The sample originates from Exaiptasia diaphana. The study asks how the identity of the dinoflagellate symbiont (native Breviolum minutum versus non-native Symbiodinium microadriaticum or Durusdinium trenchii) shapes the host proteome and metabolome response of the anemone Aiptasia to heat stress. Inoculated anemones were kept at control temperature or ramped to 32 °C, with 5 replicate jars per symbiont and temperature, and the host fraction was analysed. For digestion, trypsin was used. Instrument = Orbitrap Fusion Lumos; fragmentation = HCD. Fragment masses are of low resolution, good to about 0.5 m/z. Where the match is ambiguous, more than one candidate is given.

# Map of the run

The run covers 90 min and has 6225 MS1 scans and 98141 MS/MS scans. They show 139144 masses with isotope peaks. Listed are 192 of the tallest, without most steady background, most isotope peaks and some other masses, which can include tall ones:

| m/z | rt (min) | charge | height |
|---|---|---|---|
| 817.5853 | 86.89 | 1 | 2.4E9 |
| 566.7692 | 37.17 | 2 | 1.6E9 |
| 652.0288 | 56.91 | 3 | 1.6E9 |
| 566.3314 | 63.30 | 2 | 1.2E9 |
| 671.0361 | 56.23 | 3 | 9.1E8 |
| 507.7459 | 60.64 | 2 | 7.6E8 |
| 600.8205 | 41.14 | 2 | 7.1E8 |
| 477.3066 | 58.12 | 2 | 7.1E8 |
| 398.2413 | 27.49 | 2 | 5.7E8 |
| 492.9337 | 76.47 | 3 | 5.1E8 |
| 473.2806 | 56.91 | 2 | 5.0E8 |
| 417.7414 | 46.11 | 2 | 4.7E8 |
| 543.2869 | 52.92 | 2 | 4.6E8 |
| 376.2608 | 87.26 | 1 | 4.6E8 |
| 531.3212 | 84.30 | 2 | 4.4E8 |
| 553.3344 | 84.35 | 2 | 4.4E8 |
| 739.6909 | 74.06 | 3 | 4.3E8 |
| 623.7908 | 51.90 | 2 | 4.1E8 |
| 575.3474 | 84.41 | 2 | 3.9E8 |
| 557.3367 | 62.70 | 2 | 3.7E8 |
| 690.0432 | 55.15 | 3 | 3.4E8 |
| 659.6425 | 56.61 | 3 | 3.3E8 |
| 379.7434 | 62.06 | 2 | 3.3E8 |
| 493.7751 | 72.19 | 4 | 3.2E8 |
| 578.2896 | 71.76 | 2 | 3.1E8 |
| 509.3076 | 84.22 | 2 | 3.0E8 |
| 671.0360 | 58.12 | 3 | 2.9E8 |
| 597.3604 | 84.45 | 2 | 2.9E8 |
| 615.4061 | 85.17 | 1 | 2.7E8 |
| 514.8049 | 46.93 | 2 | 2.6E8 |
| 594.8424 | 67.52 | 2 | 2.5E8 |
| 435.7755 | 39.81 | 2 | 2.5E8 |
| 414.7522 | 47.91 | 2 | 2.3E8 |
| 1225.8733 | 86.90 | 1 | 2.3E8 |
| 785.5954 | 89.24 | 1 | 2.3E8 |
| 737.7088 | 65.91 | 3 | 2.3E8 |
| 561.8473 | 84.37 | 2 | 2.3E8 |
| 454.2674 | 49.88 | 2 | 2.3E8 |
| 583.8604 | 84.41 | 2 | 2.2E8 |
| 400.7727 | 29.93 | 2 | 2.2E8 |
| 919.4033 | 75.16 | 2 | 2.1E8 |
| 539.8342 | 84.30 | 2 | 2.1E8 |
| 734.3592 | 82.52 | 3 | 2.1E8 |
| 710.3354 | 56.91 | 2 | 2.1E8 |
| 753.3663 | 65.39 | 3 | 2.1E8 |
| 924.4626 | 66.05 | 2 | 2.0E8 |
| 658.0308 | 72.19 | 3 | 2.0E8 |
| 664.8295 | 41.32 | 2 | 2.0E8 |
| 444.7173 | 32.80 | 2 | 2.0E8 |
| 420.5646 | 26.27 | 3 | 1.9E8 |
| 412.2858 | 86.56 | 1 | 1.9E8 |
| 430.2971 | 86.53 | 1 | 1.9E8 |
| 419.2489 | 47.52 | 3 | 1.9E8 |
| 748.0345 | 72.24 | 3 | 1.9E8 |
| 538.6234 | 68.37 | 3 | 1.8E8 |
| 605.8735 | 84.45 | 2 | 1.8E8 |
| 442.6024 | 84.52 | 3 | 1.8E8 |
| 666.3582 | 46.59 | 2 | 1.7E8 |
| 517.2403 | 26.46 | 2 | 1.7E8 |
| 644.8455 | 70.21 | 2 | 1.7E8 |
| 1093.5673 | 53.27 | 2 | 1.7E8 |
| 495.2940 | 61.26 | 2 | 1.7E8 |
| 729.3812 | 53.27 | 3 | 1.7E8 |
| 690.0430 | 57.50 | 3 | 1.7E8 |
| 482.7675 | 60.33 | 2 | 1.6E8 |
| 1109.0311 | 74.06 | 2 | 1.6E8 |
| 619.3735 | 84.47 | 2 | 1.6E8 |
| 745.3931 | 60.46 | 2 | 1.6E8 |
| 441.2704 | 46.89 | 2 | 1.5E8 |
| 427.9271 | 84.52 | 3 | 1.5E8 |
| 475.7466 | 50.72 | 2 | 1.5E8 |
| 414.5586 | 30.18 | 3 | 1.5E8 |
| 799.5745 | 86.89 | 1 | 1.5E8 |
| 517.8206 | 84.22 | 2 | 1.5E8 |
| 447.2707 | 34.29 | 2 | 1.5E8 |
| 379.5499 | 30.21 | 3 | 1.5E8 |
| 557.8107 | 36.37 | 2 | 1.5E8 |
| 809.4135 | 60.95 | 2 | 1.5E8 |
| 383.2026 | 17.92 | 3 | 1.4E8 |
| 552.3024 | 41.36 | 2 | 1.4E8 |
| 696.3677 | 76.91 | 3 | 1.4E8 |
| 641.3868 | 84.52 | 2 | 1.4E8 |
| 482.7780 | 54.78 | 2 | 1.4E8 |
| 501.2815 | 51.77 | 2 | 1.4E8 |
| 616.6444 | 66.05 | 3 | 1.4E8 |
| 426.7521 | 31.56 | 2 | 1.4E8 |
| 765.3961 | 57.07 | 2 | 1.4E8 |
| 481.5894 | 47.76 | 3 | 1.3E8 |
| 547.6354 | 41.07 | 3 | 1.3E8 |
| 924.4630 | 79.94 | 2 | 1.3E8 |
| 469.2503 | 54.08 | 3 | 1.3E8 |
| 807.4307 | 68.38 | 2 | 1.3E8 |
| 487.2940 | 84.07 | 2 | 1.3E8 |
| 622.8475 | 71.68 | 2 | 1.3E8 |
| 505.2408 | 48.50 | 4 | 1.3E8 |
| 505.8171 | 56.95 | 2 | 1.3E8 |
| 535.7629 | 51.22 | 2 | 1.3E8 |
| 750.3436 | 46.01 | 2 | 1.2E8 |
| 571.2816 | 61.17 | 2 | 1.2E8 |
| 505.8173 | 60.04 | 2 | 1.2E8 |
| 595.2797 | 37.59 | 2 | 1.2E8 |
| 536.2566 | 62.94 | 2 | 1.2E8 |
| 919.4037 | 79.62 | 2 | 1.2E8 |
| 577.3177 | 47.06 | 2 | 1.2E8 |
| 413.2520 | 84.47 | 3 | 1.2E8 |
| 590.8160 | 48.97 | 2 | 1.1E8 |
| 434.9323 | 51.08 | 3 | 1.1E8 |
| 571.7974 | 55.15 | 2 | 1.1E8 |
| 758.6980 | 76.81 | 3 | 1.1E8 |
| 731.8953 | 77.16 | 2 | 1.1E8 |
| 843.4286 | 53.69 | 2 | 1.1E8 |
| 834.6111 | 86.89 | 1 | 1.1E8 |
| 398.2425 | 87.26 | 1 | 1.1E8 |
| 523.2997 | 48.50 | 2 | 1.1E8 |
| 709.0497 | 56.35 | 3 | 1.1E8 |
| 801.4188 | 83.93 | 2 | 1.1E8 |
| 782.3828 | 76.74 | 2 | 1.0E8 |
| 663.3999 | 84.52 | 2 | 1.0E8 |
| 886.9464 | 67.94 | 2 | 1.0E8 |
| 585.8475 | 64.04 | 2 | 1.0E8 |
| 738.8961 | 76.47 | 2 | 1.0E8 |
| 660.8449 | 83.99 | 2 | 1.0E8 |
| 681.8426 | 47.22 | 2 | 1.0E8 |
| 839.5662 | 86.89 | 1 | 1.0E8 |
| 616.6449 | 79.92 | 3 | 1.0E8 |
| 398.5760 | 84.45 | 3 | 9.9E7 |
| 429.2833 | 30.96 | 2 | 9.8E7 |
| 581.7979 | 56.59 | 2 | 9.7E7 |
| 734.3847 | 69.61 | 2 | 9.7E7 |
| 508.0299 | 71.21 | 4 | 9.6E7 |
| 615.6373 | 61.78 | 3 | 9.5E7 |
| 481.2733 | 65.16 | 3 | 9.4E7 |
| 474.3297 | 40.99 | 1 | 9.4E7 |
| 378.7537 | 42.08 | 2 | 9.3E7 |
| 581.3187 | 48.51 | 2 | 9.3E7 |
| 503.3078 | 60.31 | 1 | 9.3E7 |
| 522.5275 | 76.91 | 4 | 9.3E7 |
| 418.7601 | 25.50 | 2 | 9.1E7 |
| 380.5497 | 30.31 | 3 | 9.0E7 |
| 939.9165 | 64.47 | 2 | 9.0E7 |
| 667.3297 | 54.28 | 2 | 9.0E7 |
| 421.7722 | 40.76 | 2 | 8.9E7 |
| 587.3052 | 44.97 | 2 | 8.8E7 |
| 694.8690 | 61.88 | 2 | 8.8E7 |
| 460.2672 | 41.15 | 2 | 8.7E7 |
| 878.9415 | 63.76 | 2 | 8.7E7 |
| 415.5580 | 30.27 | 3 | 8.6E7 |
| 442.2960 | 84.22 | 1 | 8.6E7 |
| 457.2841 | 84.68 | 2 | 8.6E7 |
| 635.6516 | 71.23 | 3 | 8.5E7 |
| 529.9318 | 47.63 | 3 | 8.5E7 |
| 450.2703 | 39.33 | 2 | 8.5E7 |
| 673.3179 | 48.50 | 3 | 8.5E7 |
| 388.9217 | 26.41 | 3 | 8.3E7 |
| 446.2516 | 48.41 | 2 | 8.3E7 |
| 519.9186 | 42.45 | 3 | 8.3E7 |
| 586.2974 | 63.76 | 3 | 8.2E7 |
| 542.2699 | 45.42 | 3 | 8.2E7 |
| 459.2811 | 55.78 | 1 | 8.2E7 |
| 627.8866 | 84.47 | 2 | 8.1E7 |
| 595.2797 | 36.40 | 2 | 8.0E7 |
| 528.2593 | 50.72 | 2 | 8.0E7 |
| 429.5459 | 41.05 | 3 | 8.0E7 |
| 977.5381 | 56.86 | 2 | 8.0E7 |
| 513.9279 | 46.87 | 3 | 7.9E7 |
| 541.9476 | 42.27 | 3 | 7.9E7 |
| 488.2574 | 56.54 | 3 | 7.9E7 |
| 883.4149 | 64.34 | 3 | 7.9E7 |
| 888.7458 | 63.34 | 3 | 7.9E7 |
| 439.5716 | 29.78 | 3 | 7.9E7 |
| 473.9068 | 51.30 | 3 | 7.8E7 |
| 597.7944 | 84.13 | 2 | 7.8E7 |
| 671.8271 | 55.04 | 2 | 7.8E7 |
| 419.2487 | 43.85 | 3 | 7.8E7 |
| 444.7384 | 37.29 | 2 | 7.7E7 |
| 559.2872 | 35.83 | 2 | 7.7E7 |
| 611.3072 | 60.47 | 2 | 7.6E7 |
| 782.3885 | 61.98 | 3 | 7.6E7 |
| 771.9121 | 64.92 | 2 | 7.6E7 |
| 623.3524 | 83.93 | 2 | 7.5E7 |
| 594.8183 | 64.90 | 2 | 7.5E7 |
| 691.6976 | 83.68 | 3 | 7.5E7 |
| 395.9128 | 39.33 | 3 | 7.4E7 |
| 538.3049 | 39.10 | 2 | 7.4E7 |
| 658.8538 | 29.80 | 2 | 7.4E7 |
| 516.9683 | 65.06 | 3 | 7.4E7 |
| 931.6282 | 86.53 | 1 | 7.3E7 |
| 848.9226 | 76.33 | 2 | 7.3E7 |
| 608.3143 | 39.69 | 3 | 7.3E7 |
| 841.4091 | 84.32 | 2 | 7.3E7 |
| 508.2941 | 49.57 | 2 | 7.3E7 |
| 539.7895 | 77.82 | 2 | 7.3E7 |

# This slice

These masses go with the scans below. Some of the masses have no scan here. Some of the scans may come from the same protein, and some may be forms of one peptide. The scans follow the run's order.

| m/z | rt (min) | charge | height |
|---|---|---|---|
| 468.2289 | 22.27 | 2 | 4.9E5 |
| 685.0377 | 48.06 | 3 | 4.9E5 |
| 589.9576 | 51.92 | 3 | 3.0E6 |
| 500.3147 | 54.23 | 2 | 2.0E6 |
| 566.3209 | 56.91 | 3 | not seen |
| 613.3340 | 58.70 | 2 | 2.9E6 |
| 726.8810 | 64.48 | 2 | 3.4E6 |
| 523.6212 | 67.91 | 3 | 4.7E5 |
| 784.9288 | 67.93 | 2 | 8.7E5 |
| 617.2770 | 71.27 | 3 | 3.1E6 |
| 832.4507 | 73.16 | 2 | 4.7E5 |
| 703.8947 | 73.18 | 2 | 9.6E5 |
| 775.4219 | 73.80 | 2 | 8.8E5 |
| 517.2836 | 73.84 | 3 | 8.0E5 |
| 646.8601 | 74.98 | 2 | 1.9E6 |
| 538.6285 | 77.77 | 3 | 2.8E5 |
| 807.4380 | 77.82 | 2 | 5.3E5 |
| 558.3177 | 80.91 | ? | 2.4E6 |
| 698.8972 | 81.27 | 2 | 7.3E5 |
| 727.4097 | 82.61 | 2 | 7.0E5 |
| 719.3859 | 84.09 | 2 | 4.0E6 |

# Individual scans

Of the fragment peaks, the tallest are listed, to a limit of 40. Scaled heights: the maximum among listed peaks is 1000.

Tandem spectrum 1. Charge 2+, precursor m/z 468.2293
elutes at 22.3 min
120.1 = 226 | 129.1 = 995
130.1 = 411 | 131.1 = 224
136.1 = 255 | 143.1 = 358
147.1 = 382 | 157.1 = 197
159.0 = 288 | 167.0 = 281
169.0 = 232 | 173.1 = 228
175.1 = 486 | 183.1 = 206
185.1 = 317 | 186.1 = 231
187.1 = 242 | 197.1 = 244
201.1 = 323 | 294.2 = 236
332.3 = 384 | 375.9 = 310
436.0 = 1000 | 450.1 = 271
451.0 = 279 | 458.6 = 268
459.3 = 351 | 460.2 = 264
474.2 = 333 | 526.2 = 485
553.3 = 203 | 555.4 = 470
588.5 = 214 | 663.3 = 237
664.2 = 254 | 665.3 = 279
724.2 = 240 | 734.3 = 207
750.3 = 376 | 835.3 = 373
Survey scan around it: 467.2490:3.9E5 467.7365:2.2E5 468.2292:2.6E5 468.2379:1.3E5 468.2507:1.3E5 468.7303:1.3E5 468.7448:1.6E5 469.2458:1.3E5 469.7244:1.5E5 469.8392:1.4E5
Match: unassigned

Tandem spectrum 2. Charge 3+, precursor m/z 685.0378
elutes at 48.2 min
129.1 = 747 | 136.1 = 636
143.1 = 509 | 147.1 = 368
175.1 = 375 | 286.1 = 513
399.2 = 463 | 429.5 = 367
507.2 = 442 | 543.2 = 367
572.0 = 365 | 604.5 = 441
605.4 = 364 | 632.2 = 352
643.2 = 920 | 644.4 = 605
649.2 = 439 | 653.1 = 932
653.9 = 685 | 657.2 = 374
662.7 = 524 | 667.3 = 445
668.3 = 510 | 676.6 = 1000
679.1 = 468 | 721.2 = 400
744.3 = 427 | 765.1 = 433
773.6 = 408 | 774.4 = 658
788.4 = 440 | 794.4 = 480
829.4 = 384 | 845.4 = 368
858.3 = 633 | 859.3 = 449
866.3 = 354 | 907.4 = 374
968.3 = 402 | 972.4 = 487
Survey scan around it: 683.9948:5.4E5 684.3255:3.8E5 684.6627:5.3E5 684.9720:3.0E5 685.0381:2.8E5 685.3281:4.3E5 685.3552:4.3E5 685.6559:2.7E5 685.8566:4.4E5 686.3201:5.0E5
Match: AAVHQPALAILSHTPEGANR (0.99)
What each peak is: 143.1 b2, 175.1 y1, 399.2 y4-H2O or y11^3+, 507.2 b5, 543.2 b11^2+, 643.2 y6, 679.1 parent-H2O^3+, 744.3 y7, 788.4 b8, 968.3 y9

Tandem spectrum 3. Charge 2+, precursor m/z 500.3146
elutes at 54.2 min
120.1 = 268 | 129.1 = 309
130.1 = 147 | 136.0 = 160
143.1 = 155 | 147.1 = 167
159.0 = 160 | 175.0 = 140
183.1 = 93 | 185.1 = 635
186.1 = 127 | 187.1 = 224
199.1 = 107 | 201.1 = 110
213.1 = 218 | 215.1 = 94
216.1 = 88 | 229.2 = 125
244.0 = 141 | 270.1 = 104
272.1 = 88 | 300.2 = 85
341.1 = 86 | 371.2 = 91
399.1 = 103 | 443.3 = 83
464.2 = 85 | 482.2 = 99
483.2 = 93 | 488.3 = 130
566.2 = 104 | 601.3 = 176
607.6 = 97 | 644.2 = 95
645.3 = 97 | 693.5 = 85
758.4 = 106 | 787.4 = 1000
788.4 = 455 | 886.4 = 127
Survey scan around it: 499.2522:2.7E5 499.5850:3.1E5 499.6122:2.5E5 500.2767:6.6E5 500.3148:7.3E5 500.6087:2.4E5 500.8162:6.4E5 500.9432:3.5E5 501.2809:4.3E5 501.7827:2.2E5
Match: LVGEIVLTR (0.99)
What each peak is: 175.0 y1, 185.1 a2, 213.1 b2, 270.1 b3, 399.1 b4, 488.3 y4, 601.3 y5, 787.4 y7, 788.4 y7 M+1, 886.4 y8

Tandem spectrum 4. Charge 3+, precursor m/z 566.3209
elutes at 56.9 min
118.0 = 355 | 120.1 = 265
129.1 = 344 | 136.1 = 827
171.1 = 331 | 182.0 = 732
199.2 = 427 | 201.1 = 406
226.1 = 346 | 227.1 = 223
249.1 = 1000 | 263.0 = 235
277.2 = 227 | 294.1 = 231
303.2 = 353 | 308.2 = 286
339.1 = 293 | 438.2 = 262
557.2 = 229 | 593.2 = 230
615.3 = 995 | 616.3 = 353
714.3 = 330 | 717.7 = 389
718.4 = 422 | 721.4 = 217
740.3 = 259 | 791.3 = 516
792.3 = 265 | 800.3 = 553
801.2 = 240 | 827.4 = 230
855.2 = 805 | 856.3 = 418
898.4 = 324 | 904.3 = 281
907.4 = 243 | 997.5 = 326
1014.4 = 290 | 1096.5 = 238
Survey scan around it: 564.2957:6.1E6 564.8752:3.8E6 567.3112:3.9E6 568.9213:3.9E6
Match: DM(ox)PQIVVAIVPTNRK (0.99)
What each peak is: 263.0 b2, 303.2 y2, 308.2 y5^2+, 615.3 y5, 616.3 y5 M+1, 714.3 y6, 718.4 y13^2+, 791.3 y14^2+, 827.4 y7, 898.4 y8, 997.5 y9, 1096.5 y10

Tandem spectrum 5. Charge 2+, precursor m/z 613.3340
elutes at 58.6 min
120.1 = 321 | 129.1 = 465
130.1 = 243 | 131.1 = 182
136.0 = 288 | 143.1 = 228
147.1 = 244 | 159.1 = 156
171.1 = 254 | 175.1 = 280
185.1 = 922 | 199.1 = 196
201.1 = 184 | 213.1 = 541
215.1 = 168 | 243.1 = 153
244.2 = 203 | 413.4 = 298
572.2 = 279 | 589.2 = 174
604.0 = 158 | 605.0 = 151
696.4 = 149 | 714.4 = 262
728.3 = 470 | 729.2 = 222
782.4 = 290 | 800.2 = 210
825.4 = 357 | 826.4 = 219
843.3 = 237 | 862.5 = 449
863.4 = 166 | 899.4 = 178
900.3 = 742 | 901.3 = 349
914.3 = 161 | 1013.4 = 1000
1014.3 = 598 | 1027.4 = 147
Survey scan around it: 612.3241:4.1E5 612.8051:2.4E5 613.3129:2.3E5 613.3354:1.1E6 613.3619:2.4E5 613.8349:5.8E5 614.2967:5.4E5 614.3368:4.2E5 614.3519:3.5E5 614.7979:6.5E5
Match: LVLGDGVYYAR (0.99)
What each peak is: 136.0 imm(Y), 175.1 y1, 185.1 a2, 213.1 b2, 572.2 y4, 728.3 y6, 729.2 y6 M+1, 843.3 y7, 900.3 y8, 901.3 y8 M+1, 1013.4 y9, 1014.3 y9 M+1

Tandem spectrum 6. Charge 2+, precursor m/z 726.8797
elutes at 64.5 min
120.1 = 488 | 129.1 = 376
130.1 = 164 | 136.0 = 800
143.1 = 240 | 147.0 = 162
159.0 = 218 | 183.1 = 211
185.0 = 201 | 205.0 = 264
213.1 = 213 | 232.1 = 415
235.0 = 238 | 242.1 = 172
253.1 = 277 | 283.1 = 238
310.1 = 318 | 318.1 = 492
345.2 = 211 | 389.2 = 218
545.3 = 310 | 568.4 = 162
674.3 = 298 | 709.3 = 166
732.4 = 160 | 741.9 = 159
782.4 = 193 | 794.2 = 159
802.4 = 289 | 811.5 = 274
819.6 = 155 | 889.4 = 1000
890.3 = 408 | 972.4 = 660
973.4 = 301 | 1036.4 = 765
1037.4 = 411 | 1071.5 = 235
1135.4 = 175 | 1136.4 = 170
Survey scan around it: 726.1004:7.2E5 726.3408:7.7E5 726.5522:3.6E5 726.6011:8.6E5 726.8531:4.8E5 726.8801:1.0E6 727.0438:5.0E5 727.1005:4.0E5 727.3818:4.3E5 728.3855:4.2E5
Match: FGLVM(ox)SQESLIGR (0.99)
What each peak is: 205.0 b2, 232.1 y2, 318.1 b3, 345.2 y3, 389.2 a4, 545.3 y5, 568.4 y10^2+, 674.3 y6, 802.4 y7, 889.4 y8, 890.3 y8 M+1, 1036.4 y9, 1037.4 y9 M+1, 1135.4 y10

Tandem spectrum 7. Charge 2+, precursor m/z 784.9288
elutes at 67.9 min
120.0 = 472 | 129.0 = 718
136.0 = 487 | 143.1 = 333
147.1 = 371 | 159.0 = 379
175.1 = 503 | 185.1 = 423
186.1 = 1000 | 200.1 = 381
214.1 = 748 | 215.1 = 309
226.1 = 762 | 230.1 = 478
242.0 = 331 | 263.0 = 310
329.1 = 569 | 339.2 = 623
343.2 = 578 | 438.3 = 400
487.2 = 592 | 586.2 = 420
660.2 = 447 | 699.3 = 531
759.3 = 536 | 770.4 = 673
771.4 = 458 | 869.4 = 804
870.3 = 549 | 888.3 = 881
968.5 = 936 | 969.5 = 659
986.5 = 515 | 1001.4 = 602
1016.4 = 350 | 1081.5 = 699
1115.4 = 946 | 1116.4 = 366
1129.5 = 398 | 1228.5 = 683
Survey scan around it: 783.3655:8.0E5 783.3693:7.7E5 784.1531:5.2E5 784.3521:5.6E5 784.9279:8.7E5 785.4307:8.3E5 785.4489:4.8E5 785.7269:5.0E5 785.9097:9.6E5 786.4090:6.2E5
Against scan 4, the neutral mass is about 128.10 Da lighter. The peaks in common include that scan's b2. Moved by the same mass: scan 4's y2 to 175.1 (y1 here), y5 to 487.2 (y4 here), y6 to 586.2 (y5 here), y7 to 699.3 (y6 here), y8 to 770.4 (y7 here).
Match: DM(ox)PQIVVAIVPTNR (0.99)
What each peak is: 175.1 y1, 263.0 b2, 487.2 y4, 586.2 y5, 699.3 y6, 770.4 y7, 869.4 y8, 968.5 y9, 969.5 y9 M+1, 1081.5 y10

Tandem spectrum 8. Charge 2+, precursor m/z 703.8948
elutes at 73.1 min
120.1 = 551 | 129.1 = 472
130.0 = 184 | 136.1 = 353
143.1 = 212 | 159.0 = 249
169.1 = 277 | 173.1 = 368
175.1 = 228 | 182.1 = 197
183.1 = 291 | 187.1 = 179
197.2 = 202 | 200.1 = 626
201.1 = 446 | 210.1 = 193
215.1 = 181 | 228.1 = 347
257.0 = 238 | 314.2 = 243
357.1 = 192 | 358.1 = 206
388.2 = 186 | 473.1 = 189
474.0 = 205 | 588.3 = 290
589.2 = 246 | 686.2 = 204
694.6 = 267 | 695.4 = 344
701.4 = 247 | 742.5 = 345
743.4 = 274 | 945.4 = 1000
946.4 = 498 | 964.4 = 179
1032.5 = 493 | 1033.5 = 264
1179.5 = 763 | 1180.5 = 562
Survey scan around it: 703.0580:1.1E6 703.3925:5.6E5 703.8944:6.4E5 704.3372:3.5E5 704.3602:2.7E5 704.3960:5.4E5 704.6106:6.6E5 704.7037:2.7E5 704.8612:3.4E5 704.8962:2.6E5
Match: QVFSPFISQVVR (0.99)
What each peak is: 120.1 imm(F), 175.1 y1, 200.1 a2, 210.1 b2-H2O, 228.1 b2, 257.0 y2-NH3, 357.1 b3-H2O, 358.1 b3-NH3, 473.1 y8^2+, 588.3 y5, 694.6 parent-H2O^2+, 701.4 y6, 945.4 y8, 946.4 y8 M+1, 1032.5 y9, 1033.5 y9 M+1, 1179.5 y10, 1180.5 y10 M+1

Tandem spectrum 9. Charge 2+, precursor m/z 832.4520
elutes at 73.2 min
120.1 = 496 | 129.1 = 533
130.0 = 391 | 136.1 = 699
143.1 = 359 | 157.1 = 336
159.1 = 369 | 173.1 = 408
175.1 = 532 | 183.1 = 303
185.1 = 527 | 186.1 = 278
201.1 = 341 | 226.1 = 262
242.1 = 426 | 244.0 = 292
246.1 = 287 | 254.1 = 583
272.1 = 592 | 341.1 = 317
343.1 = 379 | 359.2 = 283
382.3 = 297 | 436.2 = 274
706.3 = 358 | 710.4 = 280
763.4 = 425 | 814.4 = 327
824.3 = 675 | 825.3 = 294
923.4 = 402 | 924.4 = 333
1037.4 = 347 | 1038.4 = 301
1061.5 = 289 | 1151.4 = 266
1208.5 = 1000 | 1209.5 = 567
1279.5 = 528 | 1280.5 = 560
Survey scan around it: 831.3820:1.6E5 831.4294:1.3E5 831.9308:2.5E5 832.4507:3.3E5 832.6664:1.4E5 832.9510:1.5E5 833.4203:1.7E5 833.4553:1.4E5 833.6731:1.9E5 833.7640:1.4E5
Match: IASIAGNNVNGFFLAR (0.99)
What each peak is: 120.1 imm(F), 157.1 a2 or y1-H2O, 175.1 y1, 185.1 b2, 244.0 a3, 246.1 y2, 254.1 b3-H2O, 272.1 b3, 341.1 y3-H2O, 359.2 y3, 710.4 y6, 824.3 y7, 825.3 y7 M+1, 923.4 y8, 1037.4 y9, 1151.4 y10, 1208.5 y11, 1209.5 y11 M+1, 1279.5 y12

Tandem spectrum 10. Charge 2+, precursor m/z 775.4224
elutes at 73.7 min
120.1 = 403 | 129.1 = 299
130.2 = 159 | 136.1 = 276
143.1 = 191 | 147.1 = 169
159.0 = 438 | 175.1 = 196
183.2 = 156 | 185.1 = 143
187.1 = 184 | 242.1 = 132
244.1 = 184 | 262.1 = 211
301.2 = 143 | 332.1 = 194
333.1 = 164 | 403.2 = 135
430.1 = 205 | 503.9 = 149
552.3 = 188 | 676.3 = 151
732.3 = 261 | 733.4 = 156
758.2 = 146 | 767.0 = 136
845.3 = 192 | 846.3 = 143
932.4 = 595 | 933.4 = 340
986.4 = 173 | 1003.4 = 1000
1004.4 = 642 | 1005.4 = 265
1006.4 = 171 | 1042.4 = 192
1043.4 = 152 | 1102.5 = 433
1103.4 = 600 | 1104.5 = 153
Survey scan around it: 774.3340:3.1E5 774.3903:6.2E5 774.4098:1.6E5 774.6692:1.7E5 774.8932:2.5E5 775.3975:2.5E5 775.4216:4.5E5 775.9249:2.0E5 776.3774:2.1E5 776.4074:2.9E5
Match: SVGGFVASLNQTLTR (0.99)
What each peak is: 120.1 imm(F), 159.0 a2, 175.1 y1, 187.1 b2, 244.1 b3, 301.2 b4, 430.1 b5-H2O, 732.3 y6, 733.4 y6 M+1, 845.3 y7, 932.4 y8, 933.4 y8 M+1, 986.4 y9-NH3, 1003.4 y9, 1004.4 y9 M+1, 1042.4 b11-H2O, 1102.5 y10

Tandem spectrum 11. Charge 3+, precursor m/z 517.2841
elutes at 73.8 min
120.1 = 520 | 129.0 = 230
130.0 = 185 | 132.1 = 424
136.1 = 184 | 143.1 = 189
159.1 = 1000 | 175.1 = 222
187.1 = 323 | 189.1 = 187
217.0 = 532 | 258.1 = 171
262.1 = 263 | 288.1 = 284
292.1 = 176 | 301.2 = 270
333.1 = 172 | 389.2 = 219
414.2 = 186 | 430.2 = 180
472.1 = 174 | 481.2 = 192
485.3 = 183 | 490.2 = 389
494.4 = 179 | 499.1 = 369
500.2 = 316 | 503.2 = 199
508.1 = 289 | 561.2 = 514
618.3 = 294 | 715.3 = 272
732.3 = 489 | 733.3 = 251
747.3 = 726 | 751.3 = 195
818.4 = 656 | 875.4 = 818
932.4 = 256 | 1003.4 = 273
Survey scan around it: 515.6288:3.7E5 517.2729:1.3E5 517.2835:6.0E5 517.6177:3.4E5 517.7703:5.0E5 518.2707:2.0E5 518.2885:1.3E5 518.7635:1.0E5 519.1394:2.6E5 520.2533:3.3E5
The same neutral mass as scan 10, in a different charge state and at about the same time. Shared peaks include that scan's b2, y1, y6 and y9.
Match: SVGGFVASLNQTLTR (0.99)
What each peak is: 120.1 imm(F), 159.1 a2, 175.1 y1, 187.1 b2, 258.1 y2-H2O, 389.2 y3, 414.2 y7-H2O^2+, 430.2 b5-H2O, 490.2 y4, 618.3 y5 or b7, 715.3 y6-NH3, 732.3 y6, 733.3 y6 M+1, 818.4 b9, 932.4 y8 or b10, 1003.4 y9

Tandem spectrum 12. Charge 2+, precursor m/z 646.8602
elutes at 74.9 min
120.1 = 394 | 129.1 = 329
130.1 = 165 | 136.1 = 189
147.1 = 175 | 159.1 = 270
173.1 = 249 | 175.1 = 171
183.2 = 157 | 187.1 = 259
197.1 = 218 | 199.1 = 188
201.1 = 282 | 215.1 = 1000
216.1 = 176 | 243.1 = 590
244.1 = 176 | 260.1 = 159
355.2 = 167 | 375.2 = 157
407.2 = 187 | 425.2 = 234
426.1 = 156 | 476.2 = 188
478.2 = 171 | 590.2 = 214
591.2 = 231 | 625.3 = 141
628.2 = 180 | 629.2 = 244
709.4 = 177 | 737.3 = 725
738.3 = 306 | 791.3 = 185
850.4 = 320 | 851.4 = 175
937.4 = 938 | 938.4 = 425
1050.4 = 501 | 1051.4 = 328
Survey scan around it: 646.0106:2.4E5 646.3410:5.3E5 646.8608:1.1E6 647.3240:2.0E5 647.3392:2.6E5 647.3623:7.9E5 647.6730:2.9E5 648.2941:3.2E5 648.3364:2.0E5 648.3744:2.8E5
Match: EIISIFNTDIK (0.99)
What each peak is: 120.1 imm(F), 129.1 y1-H2O, 147.1 y1, 215.1 a2, 243.1 b2, 260.1 y2, 375.2 y3, 425.2 b4-H2O, 476.2 y4, 590.2 y5, 737.3 y6, 738.3 y6 M+1, 850.4 y7, 851.4 y7 M+1, 937.4 y8, 938.4 y8 M+1, 1050.4 y9, 1051.4 y9 M+1

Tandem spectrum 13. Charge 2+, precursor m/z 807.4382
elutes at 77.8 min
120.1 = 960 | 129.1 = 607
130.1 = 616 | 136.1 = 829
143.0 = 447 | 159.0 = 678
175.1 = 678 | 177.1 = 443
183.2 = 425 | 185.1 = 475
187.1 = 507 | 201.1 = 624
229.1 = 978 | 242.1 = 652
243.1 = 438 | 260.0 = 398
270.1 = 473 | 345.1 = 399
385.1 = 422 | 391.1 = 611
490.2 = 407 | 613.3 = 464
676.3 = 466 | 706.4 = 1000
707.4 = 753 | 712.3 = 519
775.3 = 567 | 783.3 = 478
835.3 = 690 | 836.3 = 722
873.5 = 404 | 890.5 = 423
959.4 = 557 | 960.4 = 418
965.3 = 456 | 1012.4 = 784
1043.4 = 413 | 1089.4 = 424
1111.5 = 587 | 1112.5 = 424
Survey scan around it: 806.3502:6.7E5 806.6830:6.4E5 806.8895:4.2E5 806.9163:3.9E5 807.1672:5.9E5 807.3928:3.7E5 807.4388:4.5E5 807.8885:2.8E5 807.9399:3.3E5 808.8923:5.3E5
Match: VEIEAIAIVGEVKDE (0.90)
What each peak is: 201.1 a2, 229.1 b2, 391.1 y3, 490.2 y4, 676.3 y6, 775.3 y7, 959.4 y9, 960.4 y9 M+1

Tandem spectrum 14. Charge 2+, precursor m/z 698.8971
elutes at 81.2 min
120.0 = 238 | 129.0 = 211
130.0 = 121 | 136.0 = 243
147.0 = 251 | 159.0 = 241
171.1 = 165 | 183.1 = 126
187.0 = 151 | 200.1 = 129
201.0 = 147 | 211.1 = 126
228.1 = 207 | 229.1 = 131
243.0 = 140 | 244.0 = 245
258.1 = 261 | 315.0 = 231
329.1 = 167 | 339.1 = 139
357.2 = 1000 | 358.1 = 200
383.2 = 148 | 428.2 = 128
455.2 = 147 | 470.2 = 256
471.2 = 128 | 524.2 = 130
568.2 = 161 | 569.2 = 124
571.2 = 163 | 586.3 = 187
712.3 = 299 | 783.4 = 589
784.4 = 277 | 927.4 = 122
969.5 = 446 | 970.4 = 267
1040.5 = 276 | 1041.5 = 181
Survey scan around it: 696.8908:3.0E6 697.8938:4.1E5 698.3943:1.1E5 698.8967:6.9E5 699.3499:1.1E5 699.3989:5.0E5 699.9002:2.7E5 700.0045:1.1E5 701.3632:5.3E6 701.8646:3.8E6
Match: LGGEAWALEIPLK (0.99)
What each peak is: 129.0 y1-H2O, 147.0 y1, 159.0 imm(W), 171.1 b2, 200.1 a3, 228.1 b3, 243.0 y2-NH3, 329.1 a4, 339.1 b4-H2O or y3-H2O, 357.2 y3, 358.1 y3 M+1, 428.2 b5, 470.2 y4, 712.3 y6, 783.4 y7, 784.4 y7 M+1, 927.4 b9, 969.5 y8, 970.4 y8 M+1, 1040.5 b10 or y9

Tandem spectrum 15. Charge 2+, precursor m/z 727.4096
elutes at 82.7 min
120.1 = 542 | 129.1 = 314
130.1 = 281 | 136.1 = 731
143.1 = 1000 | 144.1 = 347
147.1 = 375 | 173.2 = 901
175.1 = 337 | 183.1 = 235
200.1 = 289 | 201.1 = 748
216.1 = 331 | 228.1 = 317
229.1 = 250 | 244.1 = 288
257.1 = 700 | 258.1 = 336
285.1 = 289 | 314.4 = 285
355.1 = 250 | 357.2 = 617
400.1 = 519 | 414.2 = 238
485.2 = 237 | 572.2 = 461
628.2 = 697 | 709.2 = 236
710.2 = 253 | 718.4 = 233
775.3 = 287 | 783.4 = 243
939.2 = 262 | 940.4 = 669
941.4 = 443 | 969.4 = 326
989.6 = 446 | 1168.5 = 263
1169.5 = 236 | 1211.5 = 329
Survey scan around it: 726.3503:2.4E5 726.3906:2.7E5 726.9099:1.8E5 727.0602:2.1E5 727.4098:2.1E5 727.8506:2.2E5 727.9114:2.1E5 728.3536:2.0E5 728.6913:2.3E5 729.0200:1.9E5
Against scan 14, the neutral mass is about 57.02 Da heavier. Recurring here: scan 14's y1, y3, y7 and y8. Shifted by that mass: scan 14's b2 to 228.1, b3 to 285.1, b5 to 485.2.
Match: (cam)-LGGEAWALEIPLK (0.70)
What each peak is: 129.1 y1-H2O, 143.1 a1, 147.1 y1, 200.1 a2, 228.1 b2, 257.1 a3, 285.1 b3, 357.2 y3, 414.2 b4, 485.2 b5, 718.4 parent-H2O^2+, 783.4 y7, 969.4 y8

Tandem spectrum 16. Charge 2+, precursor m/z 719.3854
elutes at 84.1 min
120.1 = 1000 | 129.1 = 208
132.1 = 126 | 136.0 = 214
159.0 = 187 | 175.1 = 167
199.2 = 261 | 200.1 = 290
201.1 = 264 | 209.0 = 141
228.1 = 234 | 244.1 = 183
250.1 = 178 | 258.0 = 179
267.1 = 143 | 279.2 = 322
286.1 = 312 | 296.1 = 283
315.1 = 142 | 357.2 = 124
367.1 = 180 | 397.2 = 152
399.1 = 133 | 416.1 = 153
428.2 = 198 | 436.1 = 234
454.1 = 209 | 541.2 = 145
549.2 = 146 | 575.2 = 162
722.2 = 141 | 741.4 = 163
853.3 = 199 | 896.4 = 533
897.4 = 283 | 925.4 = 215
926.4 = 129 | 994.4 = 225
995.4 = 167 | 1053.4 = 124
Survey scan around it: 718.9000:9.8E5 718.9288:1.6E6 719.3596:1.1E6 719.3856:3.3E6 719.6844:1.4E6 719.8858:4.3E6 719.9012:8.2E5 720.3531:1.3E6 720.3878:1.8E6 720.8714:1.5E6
Match: EPSASLADKLFFL (0.90)
What each peak is: 120.1 imm(F), 132.1 y1, 199.2 a2, 209.0 b2-H2O, 279.2 y2, 286.1 a3, 296.1 b3-H2O, 357.2 a4, 367.1 b4-H2O, 454.1 b5-H2O, 853.3 y7, 1053.4 y9

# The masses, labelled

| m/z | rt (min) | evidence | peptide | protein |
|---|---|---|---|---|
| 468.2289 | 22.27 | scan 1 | unlabelled | - |
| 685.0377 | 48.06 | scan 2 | AAVHQPALAILSHTPEGANR | Cytosol aminopeptidase domain-containing protein (A0A913WUM5) |
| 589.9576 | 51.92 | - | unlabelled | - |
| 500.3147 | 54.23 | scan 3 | LVGEIVLTR | Piwi-like protein 1 (A0A913WYK3) |
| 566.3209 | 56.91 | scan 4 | DM(ox)PQIVVAIVPTNRK | Piwi-like protein 1 (A0A913WYK3) |
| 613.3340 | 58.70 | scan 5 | LVLGDGVYYAR | Cytosol aminopeptidase domain-containing protein (A0A913WUM5) |
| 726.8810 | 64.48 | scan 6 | FGLVM(ox)SQESLIGR | Piwi-like protein 1 (A0A913WYK3) |
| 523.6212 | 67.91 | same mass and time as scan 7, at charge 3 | DM(ox)PQIVVAIVPTNR | Piwi-like protein 1 (A0A913WYK3) |
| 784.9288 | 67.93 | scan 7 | DM(ox)PQIVVAIVPTNR | Piwi-like protein 1 (A0A913WYK3) |
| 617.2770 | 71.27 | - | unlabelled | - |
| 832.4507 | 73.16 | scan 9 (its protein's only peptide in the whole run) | IASIAGNNVNGFFLAR | Tudor domain-containing protein 7 (A0A913YF87) (rests on one peptide) |
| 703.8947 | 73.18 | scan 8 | QVFSPFISQVVR | Alpha-mannosidase (A0A913Y150) |
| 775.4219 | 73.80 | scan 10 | SVGGFVASLNQTLTR | Piwi-like protein 1 (A0A913WYK3) |
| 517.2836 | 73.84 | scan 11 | SVGGFVASLNQTLTR | Piwi-like protein 1 (A0A913WYK3) |
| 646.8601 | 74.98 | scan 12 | EIISIFNTDIK | Alpha-mannosidase (A0A913Y150) |
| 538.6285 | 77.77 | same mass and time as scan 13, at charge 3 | VEIEAIAIVGEVKDE | Uncharacterized protein (A0A913WT82) |
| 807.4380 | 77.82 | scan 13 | VEIEAIAIVGEVKDE | Uncharacterized protein (A0A913WT82) |
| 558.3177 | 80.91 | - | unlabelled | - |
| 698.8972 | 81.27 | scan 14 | LGGEAWALEIPLK | Piwi-like protein 1 (A0A913WYK3) |
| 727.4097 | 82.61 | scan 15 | (cam)-LGGEAWALEIPLK (uncertain) | Piwi-like protein 1 (A0A913WYK3), if the peptide is right |
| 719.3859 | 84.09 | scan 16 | EPSASLADKLFFL | Piwi-like protein 1 (A0A913WYK3) |

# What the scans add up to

- Scans 2 and 5: 2 peptides of Cytosol aminopeptidase domain-containing protein (A0A913WUM5). These scans cover residues 226-245 and 339-349 of its 501 residues.
- Scans 3, 4, 6, 7, 10, 11, 14 and 16: 7 peptides of Piwi-like protein 1 (A0A913WYK3). These scans cover residues 148-160, 308-316, 556-570, 617-629, 648-662 and 857-869 of its 869 residues. Scan 15 may belong here too.
- Scans 8 and 12: 2 peptides of Alpha-mannosidase (A0A913Y150). These scans cover residues 565-576 and 602-612 of its 903 residues.